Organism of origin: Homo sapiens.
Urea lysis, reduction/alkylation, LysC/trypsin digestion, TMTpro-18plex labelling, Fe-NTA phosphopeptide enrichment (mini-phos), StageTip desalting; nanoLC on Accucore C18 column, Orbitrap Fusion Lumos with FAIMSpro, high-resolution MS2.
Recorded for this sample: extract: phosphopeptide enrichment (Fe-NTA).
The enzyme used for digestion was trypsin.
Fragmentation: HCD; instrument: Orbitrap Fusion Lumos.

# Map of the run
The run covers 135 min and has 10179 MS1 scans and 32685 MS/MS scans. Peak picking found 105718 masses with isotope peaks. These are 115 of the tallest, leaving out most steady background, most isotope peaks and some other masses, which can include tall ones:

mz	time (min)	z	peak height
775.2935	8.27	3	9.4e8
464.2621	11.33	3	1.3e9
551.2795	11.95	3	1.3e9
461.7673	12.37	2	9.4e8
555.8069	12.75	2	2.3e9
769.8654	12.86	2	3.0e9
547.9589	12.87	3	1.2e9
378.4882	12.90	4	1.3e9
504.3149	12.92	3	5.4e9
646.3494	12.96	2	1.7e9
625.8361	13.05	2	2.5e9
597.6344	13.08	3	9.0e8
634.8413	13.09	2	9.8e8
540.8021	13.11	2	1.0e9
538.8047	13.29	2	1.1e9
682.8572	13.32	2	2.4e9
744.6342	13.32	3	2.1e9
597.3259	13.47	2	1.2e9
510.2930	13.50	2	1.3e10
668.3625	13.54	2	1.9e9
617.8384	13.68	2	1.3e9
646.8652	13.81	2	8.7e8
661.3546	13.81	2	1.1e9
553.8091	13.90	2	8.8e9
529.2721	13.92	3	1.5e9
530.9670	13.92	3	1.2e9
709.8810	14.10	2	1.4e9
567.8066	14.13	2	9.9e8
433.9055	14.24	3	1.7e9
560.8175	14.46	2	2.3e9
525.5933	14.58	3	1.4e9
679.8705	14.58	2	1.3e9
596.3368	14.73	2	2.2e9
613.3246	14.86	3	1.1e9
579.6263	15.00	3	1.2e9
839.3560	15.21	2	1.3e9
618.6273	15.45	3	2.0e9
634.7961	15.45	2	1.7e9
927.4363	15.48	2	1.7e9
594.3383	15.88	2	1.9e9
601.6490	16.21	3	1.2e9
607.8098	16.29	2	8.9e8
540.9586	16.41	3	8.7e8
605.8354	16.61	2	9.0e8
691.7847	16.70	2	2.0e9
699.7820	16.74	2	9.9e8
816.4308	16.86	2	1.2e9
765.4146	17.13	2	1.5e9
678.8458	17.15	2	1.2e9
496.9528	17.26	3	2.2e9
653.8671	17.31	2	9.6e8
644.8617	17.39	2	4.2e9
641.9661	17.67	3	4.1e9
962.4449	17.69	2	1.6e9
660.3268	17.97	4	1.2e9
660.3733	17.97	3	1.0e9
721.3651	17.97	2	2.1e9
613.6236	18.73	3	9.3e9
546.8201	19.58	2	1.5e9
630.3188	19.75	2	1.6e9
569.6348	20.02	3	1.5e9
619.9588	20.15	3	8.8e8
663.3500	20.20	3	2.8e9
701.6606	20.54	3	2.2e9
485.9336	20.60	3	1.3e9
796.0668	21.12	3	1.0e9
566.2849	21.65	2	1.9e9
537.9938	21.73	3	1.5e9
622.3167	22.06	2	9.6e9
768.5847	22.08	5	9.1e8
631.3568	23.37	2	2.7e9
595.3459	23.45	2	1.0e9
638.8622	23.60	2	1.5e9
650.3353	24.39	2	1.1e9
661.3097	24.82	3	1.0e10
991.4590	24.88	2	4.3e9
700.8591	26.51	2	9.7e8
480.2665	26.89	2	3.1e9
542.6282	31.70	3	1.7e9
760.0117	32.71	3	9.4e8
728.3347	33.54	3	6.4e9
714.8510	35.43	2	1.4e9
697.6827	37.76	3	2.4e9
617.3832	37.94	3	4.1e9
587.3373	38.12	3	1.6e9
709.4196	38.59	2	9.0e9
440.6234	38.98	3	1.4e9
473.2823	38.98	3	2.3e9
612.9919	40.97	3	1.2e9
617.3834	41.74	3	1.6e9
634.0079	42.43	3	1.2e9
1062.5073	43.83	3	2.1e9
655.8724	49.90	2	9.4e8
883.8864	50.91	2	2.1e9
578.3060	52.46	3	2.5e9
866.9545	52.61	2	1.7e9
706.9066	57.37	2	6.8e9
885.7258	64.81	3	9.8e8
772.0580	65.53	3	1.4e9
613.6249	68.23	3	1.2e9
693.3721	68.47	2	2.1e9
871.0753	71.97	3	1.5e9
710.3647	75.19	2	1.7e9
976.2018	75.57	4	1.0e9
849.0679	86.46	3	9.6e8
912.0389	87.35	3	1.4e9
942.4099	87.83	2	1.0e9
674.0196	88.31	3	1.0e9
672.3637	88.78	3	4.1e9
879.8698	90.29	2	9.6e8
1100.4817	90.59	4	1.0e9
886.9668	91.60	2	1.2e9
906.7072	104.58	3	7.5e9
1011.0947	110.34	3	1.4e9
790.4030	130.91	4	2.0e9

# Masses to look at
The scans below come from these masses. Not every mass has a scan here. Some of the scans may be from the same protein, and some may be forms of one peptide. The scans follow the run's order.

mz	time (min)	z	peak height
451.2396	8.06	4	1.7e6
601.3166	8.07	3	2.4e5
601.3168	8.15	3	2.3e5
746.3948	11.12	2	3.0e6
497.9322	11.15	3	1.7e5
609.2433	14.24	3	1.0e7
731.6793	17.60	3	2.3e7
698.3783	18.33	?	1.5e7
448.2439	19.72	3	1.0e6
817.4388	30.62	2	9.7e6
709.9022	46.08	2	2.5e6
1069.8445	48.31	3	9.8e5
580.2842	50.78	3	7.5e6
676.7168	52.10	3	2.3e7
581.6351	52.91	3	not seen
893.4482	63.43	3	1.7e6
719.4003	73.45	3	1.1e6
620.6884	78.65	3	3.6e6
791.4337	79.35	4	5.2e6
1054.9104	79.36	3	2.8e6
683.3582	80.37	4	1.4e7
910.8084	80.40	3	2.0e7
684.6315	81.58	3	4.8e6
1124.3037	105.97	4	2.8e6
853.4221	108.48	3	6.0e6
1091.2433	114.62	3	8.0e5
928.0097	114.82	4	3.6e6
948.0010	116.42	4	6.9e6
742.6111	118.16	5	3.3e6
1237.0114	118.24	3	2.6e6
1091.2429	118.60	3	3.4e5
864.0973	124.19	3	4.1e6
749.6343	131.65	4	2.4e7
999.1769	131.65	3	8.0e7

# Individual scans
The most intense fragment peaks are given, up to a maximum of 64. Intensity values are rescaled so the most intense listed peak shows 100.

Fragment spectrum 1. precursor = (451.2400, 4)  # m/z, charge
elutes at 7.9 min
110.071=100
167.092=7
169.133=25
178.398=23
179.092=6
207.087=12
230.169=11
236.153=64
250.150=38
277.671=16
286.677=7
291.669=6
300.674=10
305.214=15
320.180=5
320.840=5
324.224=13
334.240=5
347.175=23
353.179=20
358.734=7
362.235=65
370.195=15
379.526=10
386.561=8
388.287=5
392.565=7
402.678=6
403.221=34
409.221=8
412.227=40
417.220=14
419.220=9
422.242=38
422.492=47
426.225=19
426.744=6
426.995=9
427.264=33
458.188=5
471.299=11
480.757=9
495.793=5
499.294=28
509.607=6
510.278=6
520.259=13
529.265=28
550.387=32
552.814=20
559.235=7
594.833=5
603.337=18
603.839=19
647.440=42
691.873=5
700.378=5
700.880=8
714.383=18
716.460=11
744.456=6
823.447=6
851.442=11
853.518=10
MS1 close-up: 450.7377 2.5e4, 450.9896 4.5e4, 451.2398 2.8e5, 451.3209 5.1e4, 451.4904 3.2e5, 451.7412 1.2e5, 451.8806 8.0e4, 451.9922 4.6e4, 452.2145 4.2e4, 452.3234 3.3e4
Explained peaks:
y2 +VK[TMTpro]	550.387
y3 +P	647.440
y3++	324.224
b1 +[TMTpro]-G	362.235
b2 +H	499.294
b2++	250.150
b3++ +T	300.674
b5 +GG	714.383
b6 +H	851.442
b6++	426.225
y4-H3PO4	716.460
y4-H3PO4++	358.734
y5-H3PO4	853.518
y5-H3PO4++	427.264
y6-H3PO4++	495.793
y8-H3PO4++	552.814
y9-H3PO4++	603.337
b3-H2O++	291.669
b4-H2O++	320.180
b6-H2O++	417.220
b8-H3PO4++	529.265
a1	334.240
a2	471.299
a6	823.447
prec-H3PO4++++	426.744
H immonium	110.071
intact tag	305.214
prec-H3PO4++++ 13C	426.995
y9-H3PO4++ 13C	603.839
Matches:
1. [TMTpro]-GHTGGHHS[Phospho]PVK[TMTpro] (confidence 99%)

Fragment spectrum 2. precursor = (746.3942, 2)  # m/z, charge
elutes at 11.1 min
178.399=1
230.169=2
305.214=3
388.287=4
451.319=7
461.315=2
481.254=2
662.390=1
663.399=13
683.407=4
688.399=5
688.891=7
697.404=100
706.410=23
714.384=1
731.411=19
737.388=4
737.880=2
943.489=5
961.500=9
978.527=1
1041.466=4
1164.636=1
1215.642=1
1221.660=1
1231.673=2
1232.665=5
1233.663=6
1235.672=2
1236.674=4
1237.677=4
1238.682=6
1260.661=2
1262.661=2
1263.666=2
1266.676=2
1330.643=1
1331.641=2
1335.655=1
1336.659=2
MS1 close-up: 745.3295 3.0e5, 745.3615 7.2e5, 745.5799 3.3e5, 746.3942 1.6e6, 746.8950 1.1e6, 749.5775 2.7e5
Explained peaks:
y1 +K[TMTpro]	451.319
y3 +PD	663.399
b1 +[TMTpro]-R	461.315
b3 +SN	662.390
b6 +S[Phospho]PD	1041.466
b4-H3PO4	731.411
b6-H3PO4	943.489
prec-H3PO4++	697.404
prec-H2O++	737.388
prec-NH3++	737.880
intact tag	305.214
Matches:
1. [TMTpro]-RSNS[Phospho]PDK[TMTpro] (confidence 98%)

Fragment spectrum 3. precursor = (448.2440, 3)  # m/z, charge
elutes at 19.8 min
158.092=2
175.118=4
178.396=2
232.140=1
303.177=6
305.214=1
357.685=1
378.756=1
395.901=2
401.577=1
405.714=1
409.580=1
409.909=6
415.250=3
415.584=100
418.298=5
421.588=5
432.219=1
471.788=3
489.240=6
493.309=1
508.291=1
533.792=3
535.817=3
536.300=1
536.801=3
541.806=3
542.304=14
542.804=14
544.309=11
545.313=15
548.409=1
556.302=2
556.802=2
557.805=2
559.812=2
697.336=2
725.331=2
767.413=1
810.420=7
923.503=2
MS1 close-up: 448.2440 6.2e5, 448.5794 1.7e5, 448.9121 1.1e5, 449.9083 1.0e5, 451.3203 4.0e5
Explained peaks:
y1 +R	175.118
y2 +G	232.140
y3 +A	303.177
y4 +E	432.219
y5 +G	489.240
b1 +[TMTpro]-L	418.298
y1-NH3	158.092
y7-H3PO4++	357.685
b4-H3PO4++	378.756
b6-H3PO4++	471.788
b8-H3PO4++	535.817
prec-H3PO4+++	415.584
intact tag	305.214
Matches:
1. [TMTpro]-LLS[Phospho]RGEAGR (confidence 99%)

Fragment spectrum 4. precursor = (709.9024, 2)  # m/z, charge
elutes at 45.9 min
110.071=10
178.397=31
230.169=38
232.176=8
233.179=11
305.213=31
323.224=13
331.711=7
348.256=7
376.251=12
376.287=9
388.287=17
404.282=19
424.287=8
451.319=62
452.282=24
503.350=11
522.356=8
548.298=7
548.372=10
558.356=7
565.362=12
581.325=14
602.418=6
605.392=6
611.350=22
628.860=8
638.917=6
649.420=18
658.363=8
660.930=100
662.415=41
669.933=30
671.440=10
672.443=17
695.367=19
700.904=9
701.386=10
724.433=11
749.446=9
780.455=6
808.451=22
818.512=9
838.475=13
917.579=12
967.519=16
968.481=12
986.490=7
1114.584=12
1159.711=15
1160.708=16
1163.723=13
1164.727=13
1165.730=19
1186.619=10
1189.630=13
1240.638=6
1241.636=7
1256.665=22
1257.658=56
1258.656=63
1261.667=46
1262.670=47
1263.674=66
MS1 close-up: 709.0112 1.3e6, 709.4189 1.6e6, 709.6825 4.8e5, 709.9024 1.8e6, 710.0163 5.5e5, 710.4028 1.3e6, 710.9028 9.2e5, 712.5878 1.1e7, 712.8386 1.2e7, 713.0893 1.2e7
Explained peaks: no assignments
Matches: no reliable match

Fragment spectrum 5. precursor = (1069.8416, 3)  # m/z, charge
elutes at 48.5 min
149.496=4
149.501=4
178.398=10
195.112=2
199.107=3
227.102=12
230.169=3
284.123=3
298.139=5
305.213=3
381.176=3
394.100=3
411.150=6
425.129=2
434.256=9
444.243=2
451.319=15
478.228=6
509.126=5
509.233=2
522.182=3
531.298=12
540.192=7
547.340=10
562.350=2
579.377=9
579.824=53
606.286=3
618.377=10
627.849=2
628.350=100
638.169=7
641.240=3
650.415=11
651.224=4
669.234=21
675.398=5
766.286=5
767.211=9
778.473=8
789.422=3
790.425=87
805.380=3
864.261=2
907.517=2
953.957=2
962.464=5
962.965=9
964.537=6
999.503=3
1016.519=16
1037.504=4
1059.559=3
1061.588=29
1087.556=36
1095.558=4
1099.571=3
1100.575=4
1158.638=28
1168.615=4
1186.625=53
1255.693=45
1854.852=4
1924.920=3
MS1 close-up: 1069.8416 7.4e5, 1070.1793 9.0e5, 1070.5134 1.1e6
Explained peaks:
y1 +K[TMTpro]	451.319
y2 +Q	579.377
y3 +A	650.415
y4 +Q	778.473
y5 +E	907.517
y6 +G	964.537
y7 +P	1061.588
y7++	531.298
y8 +P	1158.638
y8++	579.824
y9 +P	1255.693
y9++	628.350
b1 +[TMTpro]-E	434.256
b2 +L	547.340
b3 +A	618.377
b4 +G	675.398
b5 +D	790.425
b7 +PE	1016.519
b8 +A	1087.556
b9 +V	1186.625
y2-NH3	562.350
y15-H3PO4++	962.464
b9-H2O	1168.615
b15-H3PO4	1854.852
a8	1059.559
internal PP	195.112
internal PE-CO	199.107
internal PE	227.102
internal PGE	284.123
internal PEA	298.139
internal PPGE	381.176
internal PES[Phospho]	394.100
internal PPPGE	478.228
internal PES[Phospho]D	509.126
internal PPGEQ	509.233
internal PPPGEQ	606.286
internal PES[Phospho]DE	638.169
internal PES[Phospho]DEE	767.211
intact tag	305.213
y15-H3PO4++ 13C	962.965
Matches:
1. [TMTpro]-ELAGDPEAVPES[Phospho]DEEPPPGEQAQK[TMTpro] (confidence 99%)

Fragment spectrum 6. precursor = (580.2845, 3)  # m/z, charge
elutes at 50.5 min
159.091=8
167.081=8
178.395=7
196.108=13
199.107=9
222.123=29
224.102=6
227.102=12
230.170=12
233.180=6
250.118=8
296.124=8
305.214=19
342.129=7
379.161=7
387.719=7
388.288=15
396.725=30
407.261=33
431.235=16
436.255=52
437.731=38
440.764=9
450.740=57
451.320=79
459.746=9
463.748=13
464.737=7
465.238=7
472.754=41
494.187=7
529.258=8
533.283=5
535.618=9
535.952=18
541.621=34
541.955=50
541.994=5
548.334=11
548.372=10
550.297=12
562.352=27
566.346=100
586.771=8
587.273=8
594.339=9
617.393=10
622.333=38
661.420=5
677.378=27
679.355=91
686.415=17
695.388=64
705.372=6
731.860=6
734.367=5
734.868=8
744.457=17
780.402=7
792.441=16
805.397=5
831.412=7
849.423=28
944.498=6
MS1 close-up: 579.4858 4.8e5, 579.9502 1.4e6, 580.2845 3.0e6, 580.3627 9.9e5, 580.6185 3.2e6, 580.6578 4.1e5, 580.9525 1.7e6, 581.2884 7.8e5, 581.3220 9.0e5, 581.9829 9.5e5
Explained peaks:
y1 +K[TMTpro]	451.320
y2 +D	566.346
y3 +E	695.388
y4 +P	792.441
y4++	396.725
b1 +[TMTpro]-M	436.255
b2 +W	622.333
b3 +G	679.355
b4 +T	780.402
y2-H2O	548.334
y3-H2O	677.378
y4-H2O++	387.719
y5-H3PO4++	431.235
b5-H3PO4	849.423
a2	594.339
internal PE-CO	199.107
internal PE	227.102
internal PED	342.129
W immonium	159.091
intact tag	305.214
Matches:
1. [TMTpro]-MWGTS[Phospho]PEDK[TMTpro] (confidence 99%)

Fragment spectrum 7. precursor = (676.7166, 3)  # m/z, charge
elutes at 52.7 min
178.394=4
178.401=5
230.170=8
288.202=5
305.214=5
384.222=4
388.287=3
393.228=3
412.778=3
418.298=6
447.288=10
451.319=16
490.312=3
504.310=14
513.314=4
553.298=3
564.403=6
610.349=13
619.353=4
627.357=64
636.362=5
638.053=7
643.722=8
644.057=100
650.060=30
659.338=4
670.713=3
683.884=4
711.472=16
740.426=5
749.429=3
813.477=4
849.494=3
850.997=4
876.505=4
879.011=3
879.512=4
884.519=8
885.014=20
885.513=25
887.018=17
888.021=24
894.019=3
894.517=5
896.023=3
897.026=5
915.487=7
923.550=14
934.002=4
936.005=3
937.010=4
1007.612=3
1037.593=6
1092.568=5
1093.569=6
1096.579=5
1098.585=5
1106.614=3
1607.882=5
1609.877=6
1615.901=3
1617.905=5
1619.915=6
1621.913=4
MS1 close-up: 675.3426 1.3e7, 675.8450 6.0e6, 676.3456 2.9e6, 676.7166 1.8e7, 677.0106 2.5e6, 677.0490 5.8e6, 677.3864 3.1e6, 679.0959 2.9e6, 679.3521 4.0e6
Explained peaks:
y1 +K[TMTpro]	451.319
y2 +L	564.403
y3 +F	711.472
y5 +PD	923.550
y6 +N	1037.593
b2++ +[TMTpro]-SK[TMTpro]	412.778
b4++ +S[Phospho]N	553.298
b6++ +PD	659.338
y7-H3PO4	1106.614
b3-H3PO4++	447.288
b4-H3PO4	1007.612
b4-H3PO4++	504.310
b6-H3PO4++	610.349
b7-H3PO4++	683.884
b8-H3PO4++	740.426
prec-H3PO4+++	644.057
prec-H2O+++	670.713
intact tag	305.214
Matches:
1. [TMTpro]-SK[TMTpro]S[Phospho]NPDFLK[TMTpro] (confidence 90%)
2. [TMTpro]-S[Phospho]K[TMTpro]SNPDFLK[TMTpro] (confidence 5%)

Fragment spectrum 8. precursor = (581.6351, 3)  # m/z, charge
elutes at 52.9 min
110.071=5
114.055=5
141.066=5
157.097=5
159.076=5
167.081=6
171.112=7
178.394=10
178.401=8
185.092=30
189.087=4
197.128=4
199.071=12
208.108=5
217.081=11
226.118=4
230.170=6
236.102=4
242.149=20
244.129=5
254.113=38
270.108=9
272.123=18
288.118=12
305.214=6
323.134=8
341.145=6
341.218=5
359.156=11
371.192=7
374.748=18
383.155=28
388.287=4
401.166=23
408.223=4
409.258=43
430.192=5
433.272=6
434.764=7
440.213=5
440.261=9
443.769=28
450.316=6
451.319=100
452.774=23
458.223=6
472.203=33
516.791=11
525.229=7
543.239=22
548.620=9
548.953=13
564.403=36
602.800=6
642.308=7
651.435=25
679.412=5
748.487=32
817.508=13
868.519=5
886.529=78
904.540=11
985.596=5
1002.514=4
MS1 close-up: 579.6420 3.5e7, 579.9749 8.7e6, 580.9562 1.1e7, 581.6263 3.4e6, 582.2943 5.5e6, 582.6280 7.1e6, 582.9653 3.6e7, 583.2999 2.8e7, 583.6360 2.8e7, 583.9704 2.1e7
Explained peaks:
y1 +K[TMTpro]	451.319
y2 +L	564.403
y3 +S	651.435
y4 +P	748.487
y4++	374.748
y6 +SS[Phospho]	1002.514
b1 +[Acetyl]-A	114.055
b2 +A	185.092
b3 +S	272.123
b4 +E	401.166
b5 +A	472.203
b6 +A	543.239
b7 +V	642.308
y5-H3PO4	817.508
y5-H3PO4++	409.258
y6-H3PO4	904.540
y6-H3PO4++	452.774
b2-H2O	167.081
b3-H2O	254.113
b4-H2O	383.155
b6-H2O	525.229
a2	157.097
a3	244.129
internal AS-H2O	141.066
internal AS	159.076
internal AV	171.112
internal SE-CO	189.087
internal SE-H2O	199.071
internal SE	217.081
internal AAV	242.149
internal ASE-H2O	270.108
internal ASE	288.118
internal AAVV	341.218
internal ASEA	359.156
internal EAAV	371.192
intact tag	305.214
Matches:
1. [Acetyl]-AASEAAVVSS[Phospho]PSLK[TMTpro] (confidence 98%)

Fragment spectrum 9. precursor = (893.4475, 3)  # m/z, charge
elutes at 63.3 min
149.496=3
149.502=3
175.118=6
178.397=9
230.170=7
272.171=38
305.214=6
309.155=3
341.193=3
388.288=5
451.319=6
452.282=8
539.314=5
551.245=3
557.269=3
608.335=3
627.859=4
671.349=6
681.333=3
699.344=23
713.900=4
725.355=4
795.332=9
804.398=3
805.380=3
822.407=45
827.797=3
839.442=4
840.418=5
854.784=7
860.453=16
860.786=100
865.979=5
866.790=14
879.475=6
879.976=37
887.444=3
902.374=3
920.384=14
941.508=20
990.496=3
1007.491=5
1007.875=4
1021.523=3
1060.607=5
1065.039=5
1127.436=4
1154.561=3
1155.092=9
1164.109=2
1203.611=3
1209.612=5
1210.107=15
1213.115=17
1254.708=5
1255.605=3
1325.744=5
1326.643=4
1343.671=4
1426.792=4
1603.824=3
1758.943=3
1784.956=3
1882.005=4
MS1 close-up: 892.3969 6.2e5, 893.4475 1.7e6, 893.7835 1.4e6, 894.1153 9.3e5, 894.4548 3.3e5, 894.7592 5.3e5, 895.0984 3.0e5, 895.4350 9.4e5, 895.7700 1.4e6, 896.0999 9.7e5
Explained peaks:
y1 +R	175.118
y2 +P	272.171
y8	920.384
y15++	990.496
b1 +[TMTpro]-F	452.282
b2 +S	539.314
b3 +C[Carbamidomethyl]	699.344
b6 +PPN	1007.491
b7 +F	1154.561
b8 +T	1255.605
b9 +A	1326.643
b10 +K[TMTpro]	1758.943
b10++	879.976
y3-H3PO4	341.193
y5-H3PO4	557.269
y7-H3PO4	725.355
y8-H3PO4	822.407
y8-H2O	902.374
y9-H3PO4	1254.708
y9-H3PO4++	627.859
y10-H3PO4	1325.744
y11-H3PO4	1426.792
y11-H3PO4++	713.900
y14-H3PO4	1784.956
y15-H3PO4	1882.005
y15-H3PO4++	941.508
y16-H3PO4++	1021.523
y17-H3PO4++	1065.039
b3-H2O	681.333
b16-H3PO4++	1155.092
b17-H3PO4++	1203.611
a3	671.349
prec-H3PO4+++	860.786
prec-H2O+++	887.444
internal PPN	309.155
intact tag	305.214
Matches:
1. [TMTpro]-FSC[Carbamidomethyl]PPNFTAK[TMTpro]PPASES[Phospho]PR (confidence 98%)

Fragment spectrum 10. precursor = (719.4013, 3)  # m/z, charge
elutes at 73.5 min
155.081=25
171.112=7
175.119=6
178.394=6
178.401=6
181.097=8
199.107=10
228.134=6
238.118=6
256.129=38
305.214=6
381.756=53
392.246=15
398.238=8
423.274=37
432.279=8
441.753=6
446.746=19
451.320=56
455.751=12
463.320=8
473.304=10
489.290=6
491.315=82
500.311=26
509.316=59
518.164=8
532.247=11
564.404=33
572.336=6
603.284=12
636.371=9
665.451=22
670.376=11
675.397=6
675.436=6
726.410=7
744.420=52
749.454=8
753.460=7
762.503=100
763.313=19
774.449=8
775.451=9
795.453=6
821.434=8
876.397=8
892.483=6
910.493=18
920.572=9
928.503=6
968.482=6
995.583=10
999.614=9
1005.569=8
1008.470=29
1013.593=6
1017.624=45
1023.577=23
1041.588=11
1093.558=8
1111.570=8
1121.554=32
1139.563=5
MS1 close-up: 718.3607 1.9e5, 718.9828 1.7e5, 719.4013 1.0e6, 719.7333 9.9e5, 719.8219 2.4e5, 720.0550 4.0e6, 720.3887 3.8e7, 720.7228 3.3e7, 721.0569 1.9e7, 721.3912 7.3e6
Explained peaks:
y1 +K[TMTpro]	451.320
y2 +L	564.404
y3 +T	665.451
y4 +P	762.503
y4++	381.756
y5++ +T	432.279
y6 +G	920.572
y7 +P	1017.624
y7++	509.316
b1 +[TMTpro]-S	392.246
b2 +V	491.315
b4 +PS	675.397
b8	1139.563
y5-H2O++	423.274
y7-H2O	999.614
y7-H2O++	500.311
b2-H2O	473.304
b5-H3PO4	744.420
b7-H3PO4	928.503
b7-H2O	1008.470
b8-H3PO4	1041.588
b8-H2O	1121.554
a2	463.320
a8	1111.570
internal PG	155.081
internal TP-CO	171.112
internal TP-H2O	181.097
internal TP	199.107
internal PGT-H2O	238.118
internal PGT	256.129
intact tag	305.214
Matches:
1. [TMTpro]-SVPSS[Phospho]PSIPGTPTLK[TMTpro] (confidence 95%)

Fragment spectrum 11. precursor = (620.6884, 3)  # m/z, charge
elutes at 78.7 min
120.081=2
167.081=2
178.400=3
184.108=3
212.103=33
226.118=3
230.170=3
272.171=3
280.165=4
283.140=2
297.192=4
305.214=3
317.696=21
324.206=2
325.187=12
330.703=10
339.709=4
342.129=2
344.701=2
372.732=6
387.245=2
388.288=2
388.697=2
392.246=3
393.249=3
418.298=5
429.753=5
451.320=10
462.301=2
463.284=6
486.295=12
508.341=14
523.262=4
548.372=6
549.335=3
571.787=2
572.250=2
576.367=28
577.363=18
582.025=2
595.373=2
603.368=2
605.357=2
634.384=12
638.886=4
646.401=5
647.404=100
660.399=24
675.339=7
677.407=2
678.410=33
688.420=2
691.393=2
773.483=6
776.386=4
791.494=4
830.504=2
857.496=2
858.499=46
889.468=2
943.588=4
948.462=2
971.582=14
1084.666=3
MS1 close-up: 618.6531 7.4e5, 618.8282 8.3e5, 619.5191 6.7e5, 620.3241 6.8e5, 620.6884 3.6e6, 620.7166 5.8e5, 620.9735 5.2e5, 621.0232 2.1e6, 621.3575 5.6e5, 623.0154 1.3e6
Explained peaks:
y1 +K[TMTpro]	451.320
y2 +G	508.341
y3 +S[Phospho]	675.339
y4 +T	776.386
y4++	388.697
y5 +L	889.468
b1 +[TMTpro]-S	392.246
b2 +A	463.284
b3 +L	576.367
b4 +A	647.404
b6 +PN	858.499
b7 +L	971.582
b8 +L	1084.666
y3-H3PO4	577.363
y4-H3PO4	678.410
y4-H3PO4++	339.709
y5-H3PO4	791.494
a3	548.372
a6	830.504
a7	943.588
internal PN-CO	184.108
internal PN	212.103
internal APN	283.140
internal PNL	325.187
intact tag	305.214
Matches:
1. [TMTpro]-SALAPNLLTS[Phospho]GK[TMTpro] (confidence 98%)

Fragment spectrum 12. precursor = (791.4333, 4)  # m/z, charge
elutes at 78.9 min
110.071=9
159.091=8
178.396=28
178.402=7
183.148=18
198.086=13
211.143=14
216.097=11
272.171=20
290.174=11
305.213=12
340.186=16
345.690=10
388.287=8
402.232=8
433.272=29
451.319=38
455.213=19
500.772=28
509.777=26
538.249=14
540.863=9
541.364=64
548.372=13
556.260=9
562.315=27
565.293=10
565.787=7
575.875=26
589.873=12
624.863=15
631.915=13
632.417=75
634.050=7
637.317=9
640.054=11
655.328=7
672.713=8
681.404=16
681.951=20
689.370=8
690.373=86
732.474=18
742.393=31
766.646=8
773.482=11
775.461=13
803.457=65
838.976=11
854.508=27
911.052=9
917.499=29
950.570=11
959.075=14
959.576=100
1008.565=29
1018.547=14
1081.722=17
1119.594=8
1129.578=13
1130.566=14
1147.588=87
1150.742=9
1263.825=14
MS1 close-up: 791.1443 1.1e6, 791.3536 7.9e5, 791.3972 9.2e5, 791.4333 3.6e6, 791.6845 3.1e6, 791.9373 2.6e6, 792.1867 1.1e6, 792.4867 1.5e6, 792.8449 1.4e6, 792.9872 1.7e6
Explained peaks:
y1 +K[TMTpro]	451.319
y4 +PTK[TMTpro]	1081.722
y4++	541.364
y5++ +S[Phospho]	624.863
y6++ +L	681.404
y9++ +DTV	838.976
y12++ +PLE	1008.565
y12+++	672.713
b1 +[TMTpro]-Q	433.272
b2 +E	562.315
b3 +Q	690.373
b4 +I	803.457
b5 +N	917.499
b6 +T	1018.547
b7 +E	1147.588
y5-H3PO4	1150.742
y5-H3PO4++	575.875
y6-H3PO4	1263.825
y6-H3PO4++	632.417
y7-H3PO4++	681.951
y8-H3PO4++	732.474
y10-H3PO4++	854.508
y11-H3PO4++	911.052
y12-H3PO4++	959.576
b7-H2O	1129.578
b7-NH3	1130.566
a4	775.461
a7	1119.594
internal PL-CO	183.148
internal NT-H2O	198.086
internal PL	211.143
internal NT	216.097
internal EPL	340.186
internal PLED	455.213
internal PLEDT	556.260
internal PLEDTV	655.328
intact tag	305.213
Matches:
1. [TMTpro]-QEQINTEPLEDTVLS[Phospho]PTK[TMTpro]K[TMTpro] (confidence 99%)

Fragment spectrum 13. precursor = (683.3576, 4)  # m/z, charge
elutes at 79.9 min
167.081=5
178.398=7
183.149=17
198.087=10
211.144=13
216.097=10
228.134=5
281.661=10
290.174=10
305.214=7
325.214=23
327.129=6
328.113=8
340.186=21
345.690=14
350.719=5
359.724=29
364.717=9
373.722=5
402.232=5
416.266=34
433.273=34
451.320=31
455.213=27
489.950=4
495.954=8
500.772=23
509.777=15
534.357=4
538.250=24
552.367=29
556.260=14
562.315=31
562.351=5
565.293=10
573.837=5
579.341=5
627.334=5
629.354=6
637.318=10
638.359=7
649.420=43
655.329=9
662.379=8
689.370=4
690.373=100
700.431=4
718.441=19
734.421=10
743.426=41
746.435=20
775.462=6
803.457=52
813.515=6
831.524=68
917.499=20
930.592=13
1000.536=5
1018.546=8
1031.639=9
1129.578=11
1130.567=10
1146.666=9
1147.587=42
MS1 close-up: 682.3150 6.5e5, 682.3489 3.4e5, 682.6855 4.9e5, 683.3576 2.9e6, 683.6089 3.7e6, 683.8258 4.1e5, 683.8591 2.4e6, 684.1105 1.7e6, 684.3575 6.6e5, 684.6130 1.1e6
Against scan 12, this peptide measures about 432.30 Da lighter. The peaks in common include scan 12's b1, b2, b3, b4, b5, b6, b7 and y1. Moved by the same mass, divided by the ion's charge: scan 12's y4 to 649.420 (y3 here), y4++ to 325.214 (y3++ here).
Explained peaks:
y1 +K[TMTpro]	451.320
y2 +T	552.367
y3 +P	649.420
y3++	325.214
b1 +[TMTpro]-Q	433.273
b2 +E	562.315
b3 +Q	690.373
b4 +I	803.457
b5 +N	917.499
b6 +T	1018.546
b7 +E	1147.587
y2-H2O	534.357
y4-H3PO4	718.441
y4-H3PO4++	359.724
y5-H3PO4	831.524
y5-H3PO4++	416.266
y6-H3PO4	930.592
y7-H3PO4	1031.639
y8-H3PO4	1146.666
y8-H3PO4++	573.837
y9-H3PO4++	638.359
y11-H3PO4++	743.426
b6-H2O	1000.536
b7-H2O	1129.578
b7-NH3	1130.567
a3	662.379
a4	775.462
internal PL-CO	183.149
internal NT-H2O	198.087
internal PL	211.144
internal NT	216.097
internal IN	228.134
internal EPL	340.186
internal PLED	455.213
internal PLEDT	556.260
internal PLEDTV	655.329
intact tag	305.214
Matches:
1. [TMTpro]-QEQINTEPLEDTVLS[Phospho]PTK[TMTpro] (confidence 99%)

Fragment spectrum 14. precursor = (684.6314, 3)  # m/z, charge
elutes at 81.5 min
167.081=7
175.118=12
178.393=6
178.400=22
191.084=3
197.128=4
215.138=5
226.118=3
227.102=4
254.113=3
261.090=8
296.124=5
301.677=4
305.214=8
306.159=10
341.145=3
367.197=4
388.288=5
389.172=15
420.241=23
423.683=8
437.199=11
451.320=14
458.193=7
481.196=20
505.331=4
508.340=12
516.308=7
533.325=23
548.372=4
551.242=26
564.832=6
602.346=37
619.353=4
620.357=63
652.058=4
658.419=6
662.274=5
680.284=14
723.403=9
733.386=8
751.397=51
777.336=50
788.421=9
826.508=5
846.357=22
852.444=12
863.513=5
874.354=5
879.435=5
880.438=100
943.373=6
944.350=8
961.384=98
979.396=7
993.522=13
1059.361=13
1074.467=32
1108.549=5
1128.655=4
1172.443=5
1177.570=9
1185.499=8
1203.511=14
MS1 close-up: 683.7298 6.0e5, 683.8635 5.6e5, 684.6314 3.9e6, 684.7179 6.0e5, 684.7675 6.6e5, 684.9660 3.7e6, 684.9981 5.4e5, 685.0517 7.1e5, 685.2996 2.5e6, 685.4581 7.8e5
Explained peaks:
y1 +R	175.118
y2 +M	306.159
y3 +M	437.199
y4 +N	551.242
y5 +E	680.284
y6 +P	777.336
y6++	389.172
y8 +DS[Phospho]	1059.361
y9 +I	1172.443
b1 +[TMTpro]-D	420.241
b2 +I	533.325
b3 +S	620.357
b4 +M	751.397
b5 +E	880.438
b6 +I	993.522
b7 +D	1108.549
y5-H2O	662.274
y7-H3PO4	846.357
y7-H3PO4++	423.683
y8-H3PO4	961.384
y8-H3PO4++	481.196
y9-H3PO4	1074.467
y10-H3PO4	1203.511
b3-H2O	602.346
b4-H2O	733.386
b8-H3PO4	1177.570
a2	505.331
a4	723.403
a5	852.444
internal PE	227.102
internal ME	261.090
internal PEN	341.145
intact tag	305.214
Matches:
1. [TMTpro]-DISMEIDS[Phospho]PENMMR (confidence 99%)

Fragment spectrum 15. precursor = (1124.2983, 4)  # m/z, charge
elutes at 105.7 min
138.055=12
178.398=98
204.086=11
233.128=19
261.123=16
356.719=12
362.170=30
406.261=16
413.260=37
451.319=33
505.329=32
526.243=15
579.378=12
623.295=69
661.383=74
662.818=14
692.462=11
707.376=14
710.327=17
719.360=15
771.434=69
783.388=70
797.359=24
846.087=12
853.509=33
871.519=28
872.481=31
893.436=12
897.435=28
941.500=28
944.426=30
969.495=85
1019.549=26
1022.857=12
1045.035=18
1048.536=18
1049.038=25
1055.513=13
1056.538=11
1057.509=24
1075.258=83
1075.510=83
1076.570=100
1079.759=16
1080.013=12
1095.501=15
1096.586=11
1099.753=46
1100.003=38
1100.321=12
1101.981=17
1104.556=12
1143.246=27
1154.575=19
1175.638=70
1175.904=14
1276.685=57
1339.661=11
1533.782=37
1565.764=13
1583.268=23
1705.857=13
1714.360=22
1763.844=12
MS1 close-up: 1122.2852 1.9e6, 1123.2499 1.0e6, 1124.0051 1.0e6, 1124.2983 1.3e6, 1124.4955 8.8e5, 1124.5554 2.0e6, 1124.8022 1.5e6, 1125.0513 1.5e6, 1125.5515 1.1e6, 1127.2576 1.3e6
Explained peaks:
y7	771.434
y8 +T	872.481
y9 +F	1019.549
y10 +G	1076.570
y11 +V	1175.638
y12 +T	1276.685
y13++ +H	707.376
y20++	1045.035
y30+++	1055.513
y33+++ +PYT	1175.904
b1 +[TMTpro]-T	406.261
b2 +V	505.329
b6	969.495
y30-H3PO4++	1533.782
y33-H3PO4++	1714.360
b4-H3PO4	661.383
b6-H3PO4	871.519
b7-H2O	1048.536
b19-H3PO4++	1154.575
a6	941.500
internal PYT	362.170
Matches:
1. [TMTpro]-TVSS[Phospho]PIPYTPSPSSSRPIS[Phospho]PGLSYASHTVGFTPPTSLTR (confidence 30%)
2. [TMTpro]-TVSS[Phospho]PIPYTPS[Phospho]PSSSRPISPGLSYASHTVGFTPPTSLTR (confidence 25%)
3. [TMTpro]-TVSS[Phospho]PIPYTPSPSSS[Phospho]RPISPGLSYASHTVGFTPPTSLTR (confidence 5%)
4. [TMTpro]-TVSS[Phospho]PIPYTPSPS[Phospho]SSRPISPGLSYASHTVGFTPPTSLTR (confidence 5%)
5. another sequence or form (confidence 35%)

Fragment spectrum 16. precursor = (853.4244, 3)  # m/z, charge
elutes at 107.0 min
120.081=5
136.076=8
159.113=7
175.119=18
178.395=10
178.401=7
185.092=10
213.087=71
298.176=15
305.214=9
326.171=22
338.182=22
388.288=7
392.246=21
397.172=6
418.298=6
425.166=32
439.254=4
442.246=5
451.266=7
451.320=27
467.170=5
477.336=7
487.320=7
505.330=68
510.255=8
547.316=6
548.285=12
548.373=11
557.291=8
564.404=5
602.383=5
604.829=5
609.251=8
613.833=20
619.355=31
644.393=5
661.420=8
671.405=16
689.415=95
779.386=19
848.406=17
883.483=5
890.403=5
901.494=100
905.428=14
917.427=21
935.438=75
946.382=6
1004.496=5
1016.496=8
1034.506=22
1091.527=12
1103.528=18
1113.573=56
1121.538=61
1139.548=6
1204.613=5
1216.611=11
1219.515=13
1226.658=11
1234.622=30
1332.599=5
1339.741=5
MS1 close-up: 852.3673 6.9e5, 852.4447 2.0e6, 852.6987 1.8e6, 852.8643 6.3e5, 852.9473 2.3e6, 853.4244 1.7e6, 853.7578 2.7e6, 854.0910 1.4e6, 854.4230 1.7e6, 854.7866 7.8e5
Explained peaks: no assignments
Matches: none found

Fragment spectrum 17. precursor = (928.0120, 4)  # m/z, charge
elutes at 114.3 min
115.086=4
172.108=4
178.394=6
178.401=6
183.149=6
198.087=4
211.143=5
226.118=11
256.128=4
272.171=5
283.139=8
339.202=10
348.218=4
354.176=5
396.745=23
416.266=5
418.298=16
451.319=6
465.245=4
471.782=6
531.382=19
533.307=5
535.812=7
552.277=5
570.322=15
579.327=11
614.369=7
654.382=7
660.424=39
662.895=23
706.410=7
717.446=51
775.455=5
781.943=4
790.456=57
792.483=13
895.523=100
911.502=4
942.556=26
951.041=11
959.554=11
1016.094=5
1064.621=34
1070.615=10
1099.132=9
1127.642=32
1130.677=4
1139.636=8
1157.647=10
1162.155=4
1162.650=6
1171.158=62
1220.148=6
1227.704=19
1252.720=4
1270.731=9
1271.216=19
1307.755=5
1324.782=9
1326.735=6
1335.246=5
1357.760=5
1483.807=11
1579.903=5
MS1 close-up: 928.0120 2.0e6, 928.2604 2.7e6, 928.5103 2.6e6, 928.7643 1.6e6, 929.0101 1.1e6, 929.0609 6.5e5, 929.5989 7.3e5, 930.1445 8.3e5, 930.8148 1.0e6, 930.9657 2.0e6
Explained peaks:
y2 +PR	272.171
y6++	348.218
y7 +P	792.483
y7++	396.745
y10 +PQI	1130.677
y11++ +P	614.369
y12 +P	1324.782
y12++	662.895
y13++ +S	706.410
y15 +PA	1579.903
y15++	790.456
y17++ +PI	895.523
y18++ +Q	959.554
y19++ +L	1016.094
y20++ +P	1064.621
y23++ +SGS[Phospho]	1220.148
b1 +[TMTpro]-I	418.298
b2 +L	531.382
b3 +E	660.424
b4 +G	717.446
b6 +PQ	942.556
b7 +Q	1070.615
b8 +S	1157.647
b9 +L	1270.731
b10 +S	1357.760
y7-NH3	775.455
y12-NH3	1307.755
y12-NH3++	654.382
y15-NH3++	781.943
y18-NH3++	951.041
y21-H3PO4++	1099.132
y22-H3PO4++	1127.642
y23-H3PO4++	1171.158
y24-H3PO4++	1227.704
y25-H3PO4++	1271.216
y26-H3PO4++	1335.246
b8-H2O	1139.636
b9-H2O	1252.720
b12-H3PO4	1483.807
internal PL-CO	183.149
internal PL	211.143
internal PQ	226.118
internal PAS	256.128
internal GPQ	283.139
internal PLQ	339.202
internal PQQ	354.176
internal PPPQI	533.307
Matches:
1. [TMTpro]-ILEGPQQSLSGS[Phospho]PLQPIPASPPPQIPPGLRPR (confidence 99%)

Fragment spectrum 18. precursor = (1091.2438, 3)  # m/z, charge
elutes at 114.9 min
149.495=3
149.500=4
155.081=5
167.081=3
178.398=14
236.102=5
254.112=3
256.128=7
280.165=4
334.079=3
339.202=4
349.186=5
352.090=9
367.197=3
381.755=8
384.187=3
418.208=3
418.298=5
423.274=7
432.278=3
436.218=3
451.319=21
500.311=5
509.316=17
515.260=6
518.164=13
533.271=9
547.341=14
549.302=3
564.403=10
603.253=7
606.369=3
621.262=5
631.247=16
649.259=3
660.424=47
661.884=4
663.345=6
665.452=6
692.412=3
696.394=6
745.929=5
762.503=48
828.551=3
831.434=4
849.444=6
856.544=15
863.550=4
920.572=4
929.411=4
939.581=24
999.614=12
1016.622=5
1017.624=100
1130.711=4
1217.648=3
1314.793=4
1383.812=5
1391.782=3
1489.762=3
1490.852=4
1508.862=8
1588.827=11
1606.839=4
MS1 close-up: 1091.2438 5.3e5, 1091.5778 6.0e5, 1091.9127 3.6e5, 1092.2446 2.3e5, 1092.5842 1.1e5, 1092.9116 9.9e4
Relative to scan 10, the neutral mass is about 1115.53 Da heavier. Shared peaks include that scan's y2, y3, y4, y4++, y5++, y6, y7 and y7++. Moved by the same mass: scan 10's b2 to 1606.839 (b12 here).
Explained peaks:
y1 +K[TMTpro]	451.319
y2 +L	564.403
y3 +T	665.452
y4 +P	762.503
y4++	381.755
y5 +T	863.550
y5++	432.278
y6 +G	920.572
y7 +P	1017.624
y7++	509.316
y8 +I	1130.711
y10 +PS	1314.793
b1 +[TMTpro]-I	418.298
b2 +E	547.341
b3 +I	660.424
b5 +PV	856.544
b12	1606.839
y5-H2O++	423.274
y7-H2O	999.614
y7-H2O++	500.311
y11-H3PO4	1383.812
y11-H3PO4++	692.412
b6-H3PO4	939.581
b8-H2O	1217.648
b11-H2O	1489.762
b12-H3PO4	1508.862
b12-H2O	1588.827
a5	828.551
internal PG	155.081
internal PTG	256.128
internal PSS[Phospho]-H2O	334.079
internal PSS[Phospho]	352.090
internal PTGQ	384.187
internal PSS[Phospho]PSI	649.259
Matches:
1. [TMTpro]-IEIPVT[Phospho]PTGQSVPSS[Phospho]PSIPGTPTLK[TMTpro] (confidence 95%)

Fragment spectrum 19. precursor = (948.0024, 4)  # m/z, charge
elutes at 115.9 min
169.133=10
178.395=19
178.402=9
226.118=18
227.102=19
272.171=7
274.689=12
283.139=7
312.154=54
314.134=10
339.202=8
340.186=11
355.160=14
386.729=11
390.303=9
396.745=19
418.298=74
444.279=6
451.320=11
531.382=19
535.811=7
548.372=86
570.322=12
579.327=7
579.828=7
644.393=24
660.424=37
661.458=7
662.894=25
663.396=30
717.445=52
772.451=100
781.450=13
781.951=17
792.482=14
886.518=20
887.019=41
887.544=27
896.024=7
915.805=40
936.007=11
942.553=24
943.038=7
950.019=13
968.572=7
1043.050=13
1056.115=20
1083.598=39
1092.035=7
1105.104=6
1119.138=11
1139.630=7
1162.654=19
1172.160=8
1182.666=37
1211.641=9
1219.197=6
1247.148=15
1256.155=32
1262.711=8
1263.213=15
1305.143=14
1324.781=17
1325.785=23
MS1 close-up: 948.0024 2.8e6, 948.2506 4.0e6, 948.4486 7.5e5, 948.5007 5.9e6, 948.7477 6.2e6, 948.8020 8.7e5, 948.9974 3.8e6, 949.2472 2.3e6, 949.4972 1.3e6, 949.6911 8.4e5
Relative to scan 17, the neutral mass is about 79.96 Da heavier. Shared peaks include that scan's b3, b4, b6, y2, y7, y7++, y12 and y12++.
Explained peaks:
y2 +PR	272.171
y7	792.482
y7++	396.745
y12	1324.781
y12++	662.894
b1 +[TMTpro]-I	418.298
b2 +L	531.382
b3 +E	660.424
b4 +G	717.445
b6 +PQ	942.553
y15-H3PO4++	781.450
y17-H3PO4++	886.518
b8-H2O	1139.630
a1	390.303
internal GPQ	283.139
internal PLQ	339.202
y12++ 13C	663.396
y15-H3PO4++ 13C	781.951
y17-H3PO4++ 13C	887.019
y12 13C	1325.785
Matches:
1. [TMTpro]-ILEGPQQSLSGS[Phospho]PLQPIPAS[Phospho]PPPQIPPGLRPR (confidence 55%)
2. [TMTpro]-ILEGPQQS[Phospho]LSGSPLQPIPAS[Phospho]PPPQIPPGLRPR (confidence 20%)
3. [TMTpro]-ILEGPQQSLS[Phospho]GSPLQPIPAS[Phospho]PPPQIPPGLRPR (confidence 15%)

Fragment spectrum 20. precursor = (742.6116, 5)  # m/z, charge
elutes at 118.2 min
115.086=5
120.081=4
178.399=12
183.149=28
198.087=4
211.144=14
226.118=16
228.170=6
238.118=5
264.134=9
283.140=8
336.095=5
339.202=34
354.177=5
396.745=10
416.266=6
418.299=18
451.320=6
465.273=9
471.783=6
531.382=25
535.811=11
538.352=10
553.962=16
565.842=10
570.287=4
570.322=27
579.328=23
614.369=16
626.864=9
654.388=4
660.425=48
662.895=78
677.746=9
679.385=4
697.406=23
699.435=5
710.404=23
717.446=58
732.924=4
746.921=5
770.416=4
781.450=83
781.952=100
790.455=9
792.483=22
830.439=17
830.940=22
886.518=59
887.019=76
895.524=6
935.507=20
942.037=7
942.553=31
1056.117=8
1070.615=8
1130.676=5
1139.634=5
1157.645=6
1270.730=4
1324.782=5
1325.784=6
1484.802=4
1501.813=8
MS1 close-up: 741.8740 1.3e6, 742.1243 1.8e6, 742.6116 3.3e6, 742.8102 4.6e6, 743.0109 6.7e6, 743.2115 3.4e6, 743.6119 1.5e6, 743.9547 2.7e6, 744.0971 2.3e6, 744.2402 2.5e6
The same neutral mass as scan 17, in a different charge state, but 4 min later. A modification may sit on another residue here, which would move the fragments between the two sites. Shared peaks include scan 17's b8, b9, y7, y7++, y10, y11++, y12 and y12++.
Explained peaks:
y7	792.483
y7++	396.745
y10 +PQI	1130.676
y10++	565.842
y11++ +P	614.369
y12 +P	1324.782
y12++	662.895
y15++ +PAS[Phospho]	830.439
y15+++	553.962
y17++ +PI	935.507
b1 +[TMTpro]-I	418.299
b2 +L	531.382
b3 +E	660.425
b4 +G	717.446
b6 +PQ	942.553
b7 +Q	1070.615
b8 +S	1157.645
b9 +L	1270.730
b12 +SGS	1501.813
y12-NH3++	654.388
y13-H3PO4++	697.406
y14-H3PO4++	732.924
y15-H3PO4++	781.450
y17-H3PO4++	886.518
b4-H2O	699.435
b8-H2O	1139.634
b12-NH3	1484.802
internal PL-CO	183.149
internal PL	211.144
internal PQ	226.118
internal GPQ	283.140
internal PAS[Phospho]	336.095
internal PLQ	339.202
internal PQQ	354.177
y15-H3PO4++ 13C	781.952
y15++ 13C	830.940
y17-H3PO4++ 13C	887.019
y12 13C	1325.784
Matches:
1. [TMTpro]-ILEGPQQSLSGSPLQPIPAS[Phospho]PPPQIPPGLRPR (confidence 99%)

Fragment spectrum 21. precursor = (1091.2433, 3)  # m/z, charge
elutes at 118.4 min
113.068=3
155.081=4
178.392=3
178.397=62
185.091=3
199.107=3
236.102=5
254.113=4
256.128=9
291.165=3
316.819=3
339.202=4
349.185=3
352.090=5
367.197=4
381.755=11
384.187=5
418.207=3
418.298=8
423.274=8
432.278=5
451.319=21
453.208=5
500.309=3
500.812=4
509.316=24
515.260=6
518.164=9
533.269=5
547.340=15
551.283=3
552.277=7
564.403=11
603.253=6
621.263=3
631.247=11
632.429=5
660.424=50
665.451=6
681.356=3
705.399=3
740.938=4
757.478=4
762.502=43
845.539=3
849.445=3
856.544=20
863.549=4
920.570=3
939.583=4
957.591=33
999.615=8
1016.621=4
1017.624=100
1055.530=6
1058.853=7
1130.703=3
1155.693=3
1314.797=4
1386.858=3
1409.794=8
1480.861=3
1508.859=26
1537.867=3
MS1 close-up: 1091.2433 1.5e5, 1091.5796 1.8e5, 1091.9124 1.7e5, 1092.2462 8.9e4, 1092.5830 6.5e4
The same precursor as scan 18, but 3 min later. A modification may sit on another residue here, which would move the fragments between the two sites. Recurring here: scan 18's y4++, y5, y5++, y6, y7, y7++, y8 and y10.
Explained peaks:
y1 +K[TMTpro]	451.319
y2 +L	564.403
y3 +T	665.451
y4 +P	762.502
y4++	381.755
y5 +T	863.549
y5++	432.278
y6 +G	920.570
y7 +P	1017.624
y7++	509.316
y8 +I	1130.703
y10 +PS	1314.797
b1 +[TMTpro]-I	418.298
b2 +E	547.340
b3 +I	660.424
b4 +P	757.478
b5 +V	856.544
b6 +T	957.591
b8 +PT	1155.693
y5-H2O	845.539
y5-H2O++	423.274
y7-H2O	999.615
y7-H2O++	500.309
b6-H2O	939.583
b11-H3PO4	1409.794
b12-H3PO4	1508.859
a3	632.429
internal PG	155.081
internal PS	185.091
internal TP	199.107
internal PTG	256.128
internal PSS[Phospho]	352.090
internal PTGQ	384.187
y7-H2O++ 13C	500.812
Matches:
1. [TMTpro]-IEIPVTPTGQS[Phospho]VPSS[Phospho]PSIPGTPTLK[TMTpro] (confidence 70%)
2. [TMTpro]-IEIPVTPTGQS[Phospho]VPS[Phospho]SPSIPGTPTLK[TMTpro] (confidence 20%)

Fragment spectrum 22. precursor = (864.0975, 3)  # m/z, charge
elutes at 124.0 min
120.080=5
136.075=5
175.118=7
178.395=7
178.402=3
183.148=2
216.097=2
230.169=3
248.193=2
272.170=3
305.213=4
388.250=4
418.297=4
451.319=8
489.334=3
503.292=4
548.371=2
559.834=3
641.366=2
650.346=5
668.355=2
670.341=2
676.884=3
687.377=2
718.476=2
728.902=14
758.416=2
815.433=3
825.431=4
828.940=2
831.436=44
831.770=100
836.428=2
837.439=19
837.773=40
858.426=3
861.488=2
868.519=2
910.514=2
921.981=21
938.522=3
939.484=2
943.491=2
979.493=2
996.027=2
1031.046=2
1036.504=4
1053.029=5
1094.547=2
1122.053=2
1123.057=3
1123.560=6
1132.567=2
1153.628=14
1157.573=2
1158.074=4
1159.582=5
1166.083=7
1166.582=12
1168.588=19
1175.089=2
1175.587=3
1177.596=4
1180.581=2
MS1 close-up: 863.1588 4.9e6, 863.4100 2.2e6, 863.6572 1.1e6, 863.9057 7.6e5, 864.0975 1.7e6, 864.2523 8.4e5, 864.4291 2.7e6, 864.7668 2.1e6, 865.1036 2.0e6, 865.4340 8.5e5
Explained peaks:
y1 +R	175.118
y6	687.377
y7 +Q	815.433
y8 +Q	943.491
y10 +PI	1153.628
y12++ +FR	728.902
y14++ +AE	828.940
y15++ +W	921.981
y16++ +D	979.493
y17++ +F	1053.029
b3-H3PO4	650.346
b4-H3PO4	836.428
b6-H3PO4	1036.504
b15-H3PO4++	1031.046
prec-H3PO4+++	831.436
prec-NH3+++	858.426
F immonium	120.080
intact tag	305.213
prec-H3PO4+++ 13C	831.770
Matches:
1. [TMTpro]-T[Phospho]FDWAEFRPIQQALAQER (confidence 99%)

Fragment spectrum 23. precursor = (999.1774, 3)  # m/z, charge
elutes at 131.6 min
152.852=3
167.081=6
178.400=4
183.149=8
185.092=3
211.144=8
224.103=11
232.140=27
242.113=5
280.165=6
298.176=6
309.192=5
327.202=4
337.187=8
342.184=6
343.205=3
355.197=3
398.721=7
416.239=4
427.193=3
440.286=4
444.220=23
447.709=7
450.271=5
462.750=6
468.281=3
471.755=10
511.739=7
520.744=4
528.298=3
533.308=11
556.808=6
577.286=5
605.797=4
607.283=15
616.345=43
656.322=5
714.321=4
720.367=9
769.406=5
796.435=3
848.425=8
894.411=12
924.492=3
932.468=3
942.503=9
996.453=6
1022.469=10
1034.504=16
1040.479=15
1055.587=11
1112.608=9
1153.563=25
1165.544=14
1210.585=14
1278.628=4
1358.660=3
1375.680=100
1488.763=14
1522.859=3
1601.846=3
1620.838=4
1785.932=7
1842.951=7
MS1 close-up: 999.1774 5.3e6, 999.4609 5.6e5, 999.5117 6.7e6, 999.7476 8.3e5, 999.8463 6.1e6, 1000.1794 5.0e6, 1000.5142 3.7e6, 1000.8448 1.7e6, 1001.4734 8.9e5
Explained peaks:
y2 +GR	232.140
y4 +PD	444.220
y5 +Y	607.283
y6 +L	720.367
y7 +Q	848.425
y8 +W	1034.504
y9 +M	1165.544
y10 +I	1278.628
y11 +P	1375.680
y12 +L	1488.763
y13 +L	1601.846
y15 +PS	1785.932
y16 +G	1842.951
b2 +[TMTpro]-PM	533.308
b3 +T[Phospho]	714.321
b6 +PTQ	1040.479
b7 +I	1153.563
b8 +G	1210.585
b12	1620.838
y4-NH3	427.193
y11-NH3	1358.660
b3-H3PO4	616.345
b5-H2O	894.411
b6-H3PO4	942.503
b6-H2O	1022.469
b7-H3PO4	1055.587
b8-H3PO4	1112.608
b12-H3PO4	1522.859
internal PS-H2O	167.081
internal LP-CO	183.149
internal PS	185.092
internal LP	211.144
internal GPS-H2O	224.103
internal GPS	242.113
internal PSL-H2O	280.165
internal PSL	298.176
internal PIM	342.184
internal IGPS	355.197
internal PIMWQ	656.322
internal PIMWQL	769.406
Matches:
1. [TMTpro]-PMT[Phospho]PTQIGPSLLPIMWQLYPDGR (confidence 99%)

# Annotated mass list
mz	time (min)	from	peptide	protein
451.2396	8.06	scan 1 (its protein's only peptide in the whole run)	[TMTpro]-GHTGGHHS[Phospho]PVK[TMTpro]	SCLY (rests on one peptide)
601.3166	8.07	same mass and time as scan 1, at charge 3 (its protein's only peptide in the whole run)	[TMTpro]-GHTGGHHS[Phospho]PVK[TMTpro]	SCLY (rests on one peptide)
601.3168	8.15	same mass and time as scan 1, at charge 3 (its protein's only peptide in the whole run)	[TMTpro]-GHTGGHHS[Phospho]PVK[TMTpro]	SCLY (rests on one peptide)
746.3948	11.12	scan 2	[TMTpro]-RSNS[Phospho]PDK[TMTpro]	CCDC6
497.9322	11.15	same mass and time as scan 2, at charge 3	[TMTpro]-RSNS[Phospho]PDK[TMTpro]	CCDC6
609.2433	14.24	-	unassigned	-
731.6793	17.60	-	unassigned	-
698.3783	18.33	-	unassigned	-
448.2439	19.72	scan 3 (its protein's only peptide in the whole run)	[TMTpro]-LLS[Phospho]RGEAGR	ZNHIT2 (rests on one peptide)
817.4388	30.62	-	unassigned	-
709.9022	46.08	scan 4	unassigned	-
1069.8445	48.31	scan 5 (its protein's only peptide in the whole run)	[TMTpro]-ELAGDPEAVPES[Phospho]DEEPPPGEQAQK[TMTpro]	KAT6B (rests on one peptide)
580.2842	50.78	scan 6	[TMTpro]-MWGTS[Phospho]PEDK[TMTpro]	PCIF1
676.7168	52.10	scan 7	[TMTpro]-SK[TMTpro]S[Phospho]NPDFLK[TMTpro] (site uncertain)	MPRIP
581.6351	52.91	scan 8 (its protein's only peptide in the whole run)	[Acetyl]-AASEAAVVSS[Phospho]PSLK[TMTpro]	TRUB1 (rests on one peptide)
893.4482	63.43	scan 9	[TMTpro]-FSC[Carbamidomethyl]PPNFTAK[TMTpro]PPASES[Phospho]PR	POLR1G
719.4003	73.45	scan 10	[TMTpro]-SVPSS[Phospho]PSIPGTPTLK[TMTpro]	PCIF1
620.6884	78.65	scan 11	[TMTpro]-SALAPNLLTS[Phospho]GK[TMTpro]	POLR1G
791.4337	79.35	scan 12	[TMTpro]-QEQINTEPLEDTVLS[Phospho]PTK[TMTpro]K[TMTpro]	POLR1G
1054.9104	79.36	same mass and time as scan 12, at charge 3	[TMTpro]-QEQINTEPLEDTVLS[Phospho]PTK[TMTpro]K[TMTpro]	POLR1G
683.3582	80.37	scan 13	[TMTpro]-QEQINTEPLEDTVLS[Phospho]PTK[TMTpro]	POLR1G
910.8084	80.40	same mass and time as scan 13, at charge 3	[TMTpro]-QEQINTEPLEDTVLS[Phospho]PTK[TMTpro]	POLR1G
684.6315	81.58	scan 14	[TMTpro]-DISMEIDS[Phospho]PENMMR	CCDC6
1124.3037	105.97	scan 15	[TMTpro]-TVSS[Phospho]PIPYTPSPSSSRPIS[Phospho]PGLSYASHTVGFTPPTSLTR (only a guess)	CCDC6, if the peptide is right
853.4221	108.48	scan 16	unassigned	-
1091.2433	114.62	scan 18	[TMTpro]-IEIPVT[Phospho]PTGQSVPSS[Phospho]PSIPGTPTLK[TMTpro]	PCIF1
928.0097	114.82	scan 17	[TMTpro]-ILEGPQQSLSGS[Phospho]PLQPIPASPPPQIPPGLRPR	POLR1G
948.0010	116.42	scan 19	[TMTpro]-ILEGPQQSLSGS[Phospho]PLQPIPAS[Phospho]PPPQIPPGLRPR (site uncertain)	POLR1G
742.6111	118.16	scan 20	[TMTpro]-ILEGPQQSLSGSPLQPIPAS[Phospho]PPPQIPPGLRPR	POLR1G
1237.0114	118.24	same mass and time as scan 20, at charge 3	[TMTpro]-ILEGPQQSLSGSPLQPIPAS[Phospho]PPPQIPPGLRPR	POLR1G
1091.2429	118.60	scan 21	[TMTpro]-IEIPVTPTGQS[Phospho]VPSS[Phospho]PSIPGTPTLK[TMTpro] (site uncertain)	PCIF1
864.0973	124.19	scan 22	[TMTpro]-T[Phospho]FDWAEFRPIQQALAQER	MPRIP
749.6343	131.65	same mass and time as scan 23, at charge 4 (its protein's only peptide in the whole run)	[TMTpro]-PMT[Phospho]PTQIGPSLLPIMWQLYPDGR	TCL1A (rests on one peptide)
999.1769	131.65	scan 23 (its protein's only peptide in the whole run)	[TMTpro]-PMT[Phospho]PTQIGPSLLPIMWQLYPDGR	TCL1A (rests on one peptide)

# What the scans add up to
- Scans 2 and 14: 2 peptides of Coiled-coil domain-containing protein 6 (CCDC6, Q16204). These scans cover residues 247-260 and 416-422 of its 474 residues. Scan 15 may belong here too.
- Scans 6, 10, 18 and 21: 3 peptides of mRNA (2'-O-methyladenosine-N(6)-)-methyltransferase (PCIF1, Q9H4Z3). These scans cover residues 130-163 of its 704 residues.
- Scans 7 and 22: 2 peptides of Myosin phosphatase Rho-interacting protein (MPRIP, Q6WCQ1). These scans cover residues 542-559 and 991-999 of its 1025 residues.
- Scans 9, 11, 12, 13, 17, 19 and 20: 5 peptides of DNA-directed RNA polymerase I subunit RPA34 (POLR1G, O15446). These scans cover residues 12-29, 117-148, 163-174 and 271-289 of its 510 residues.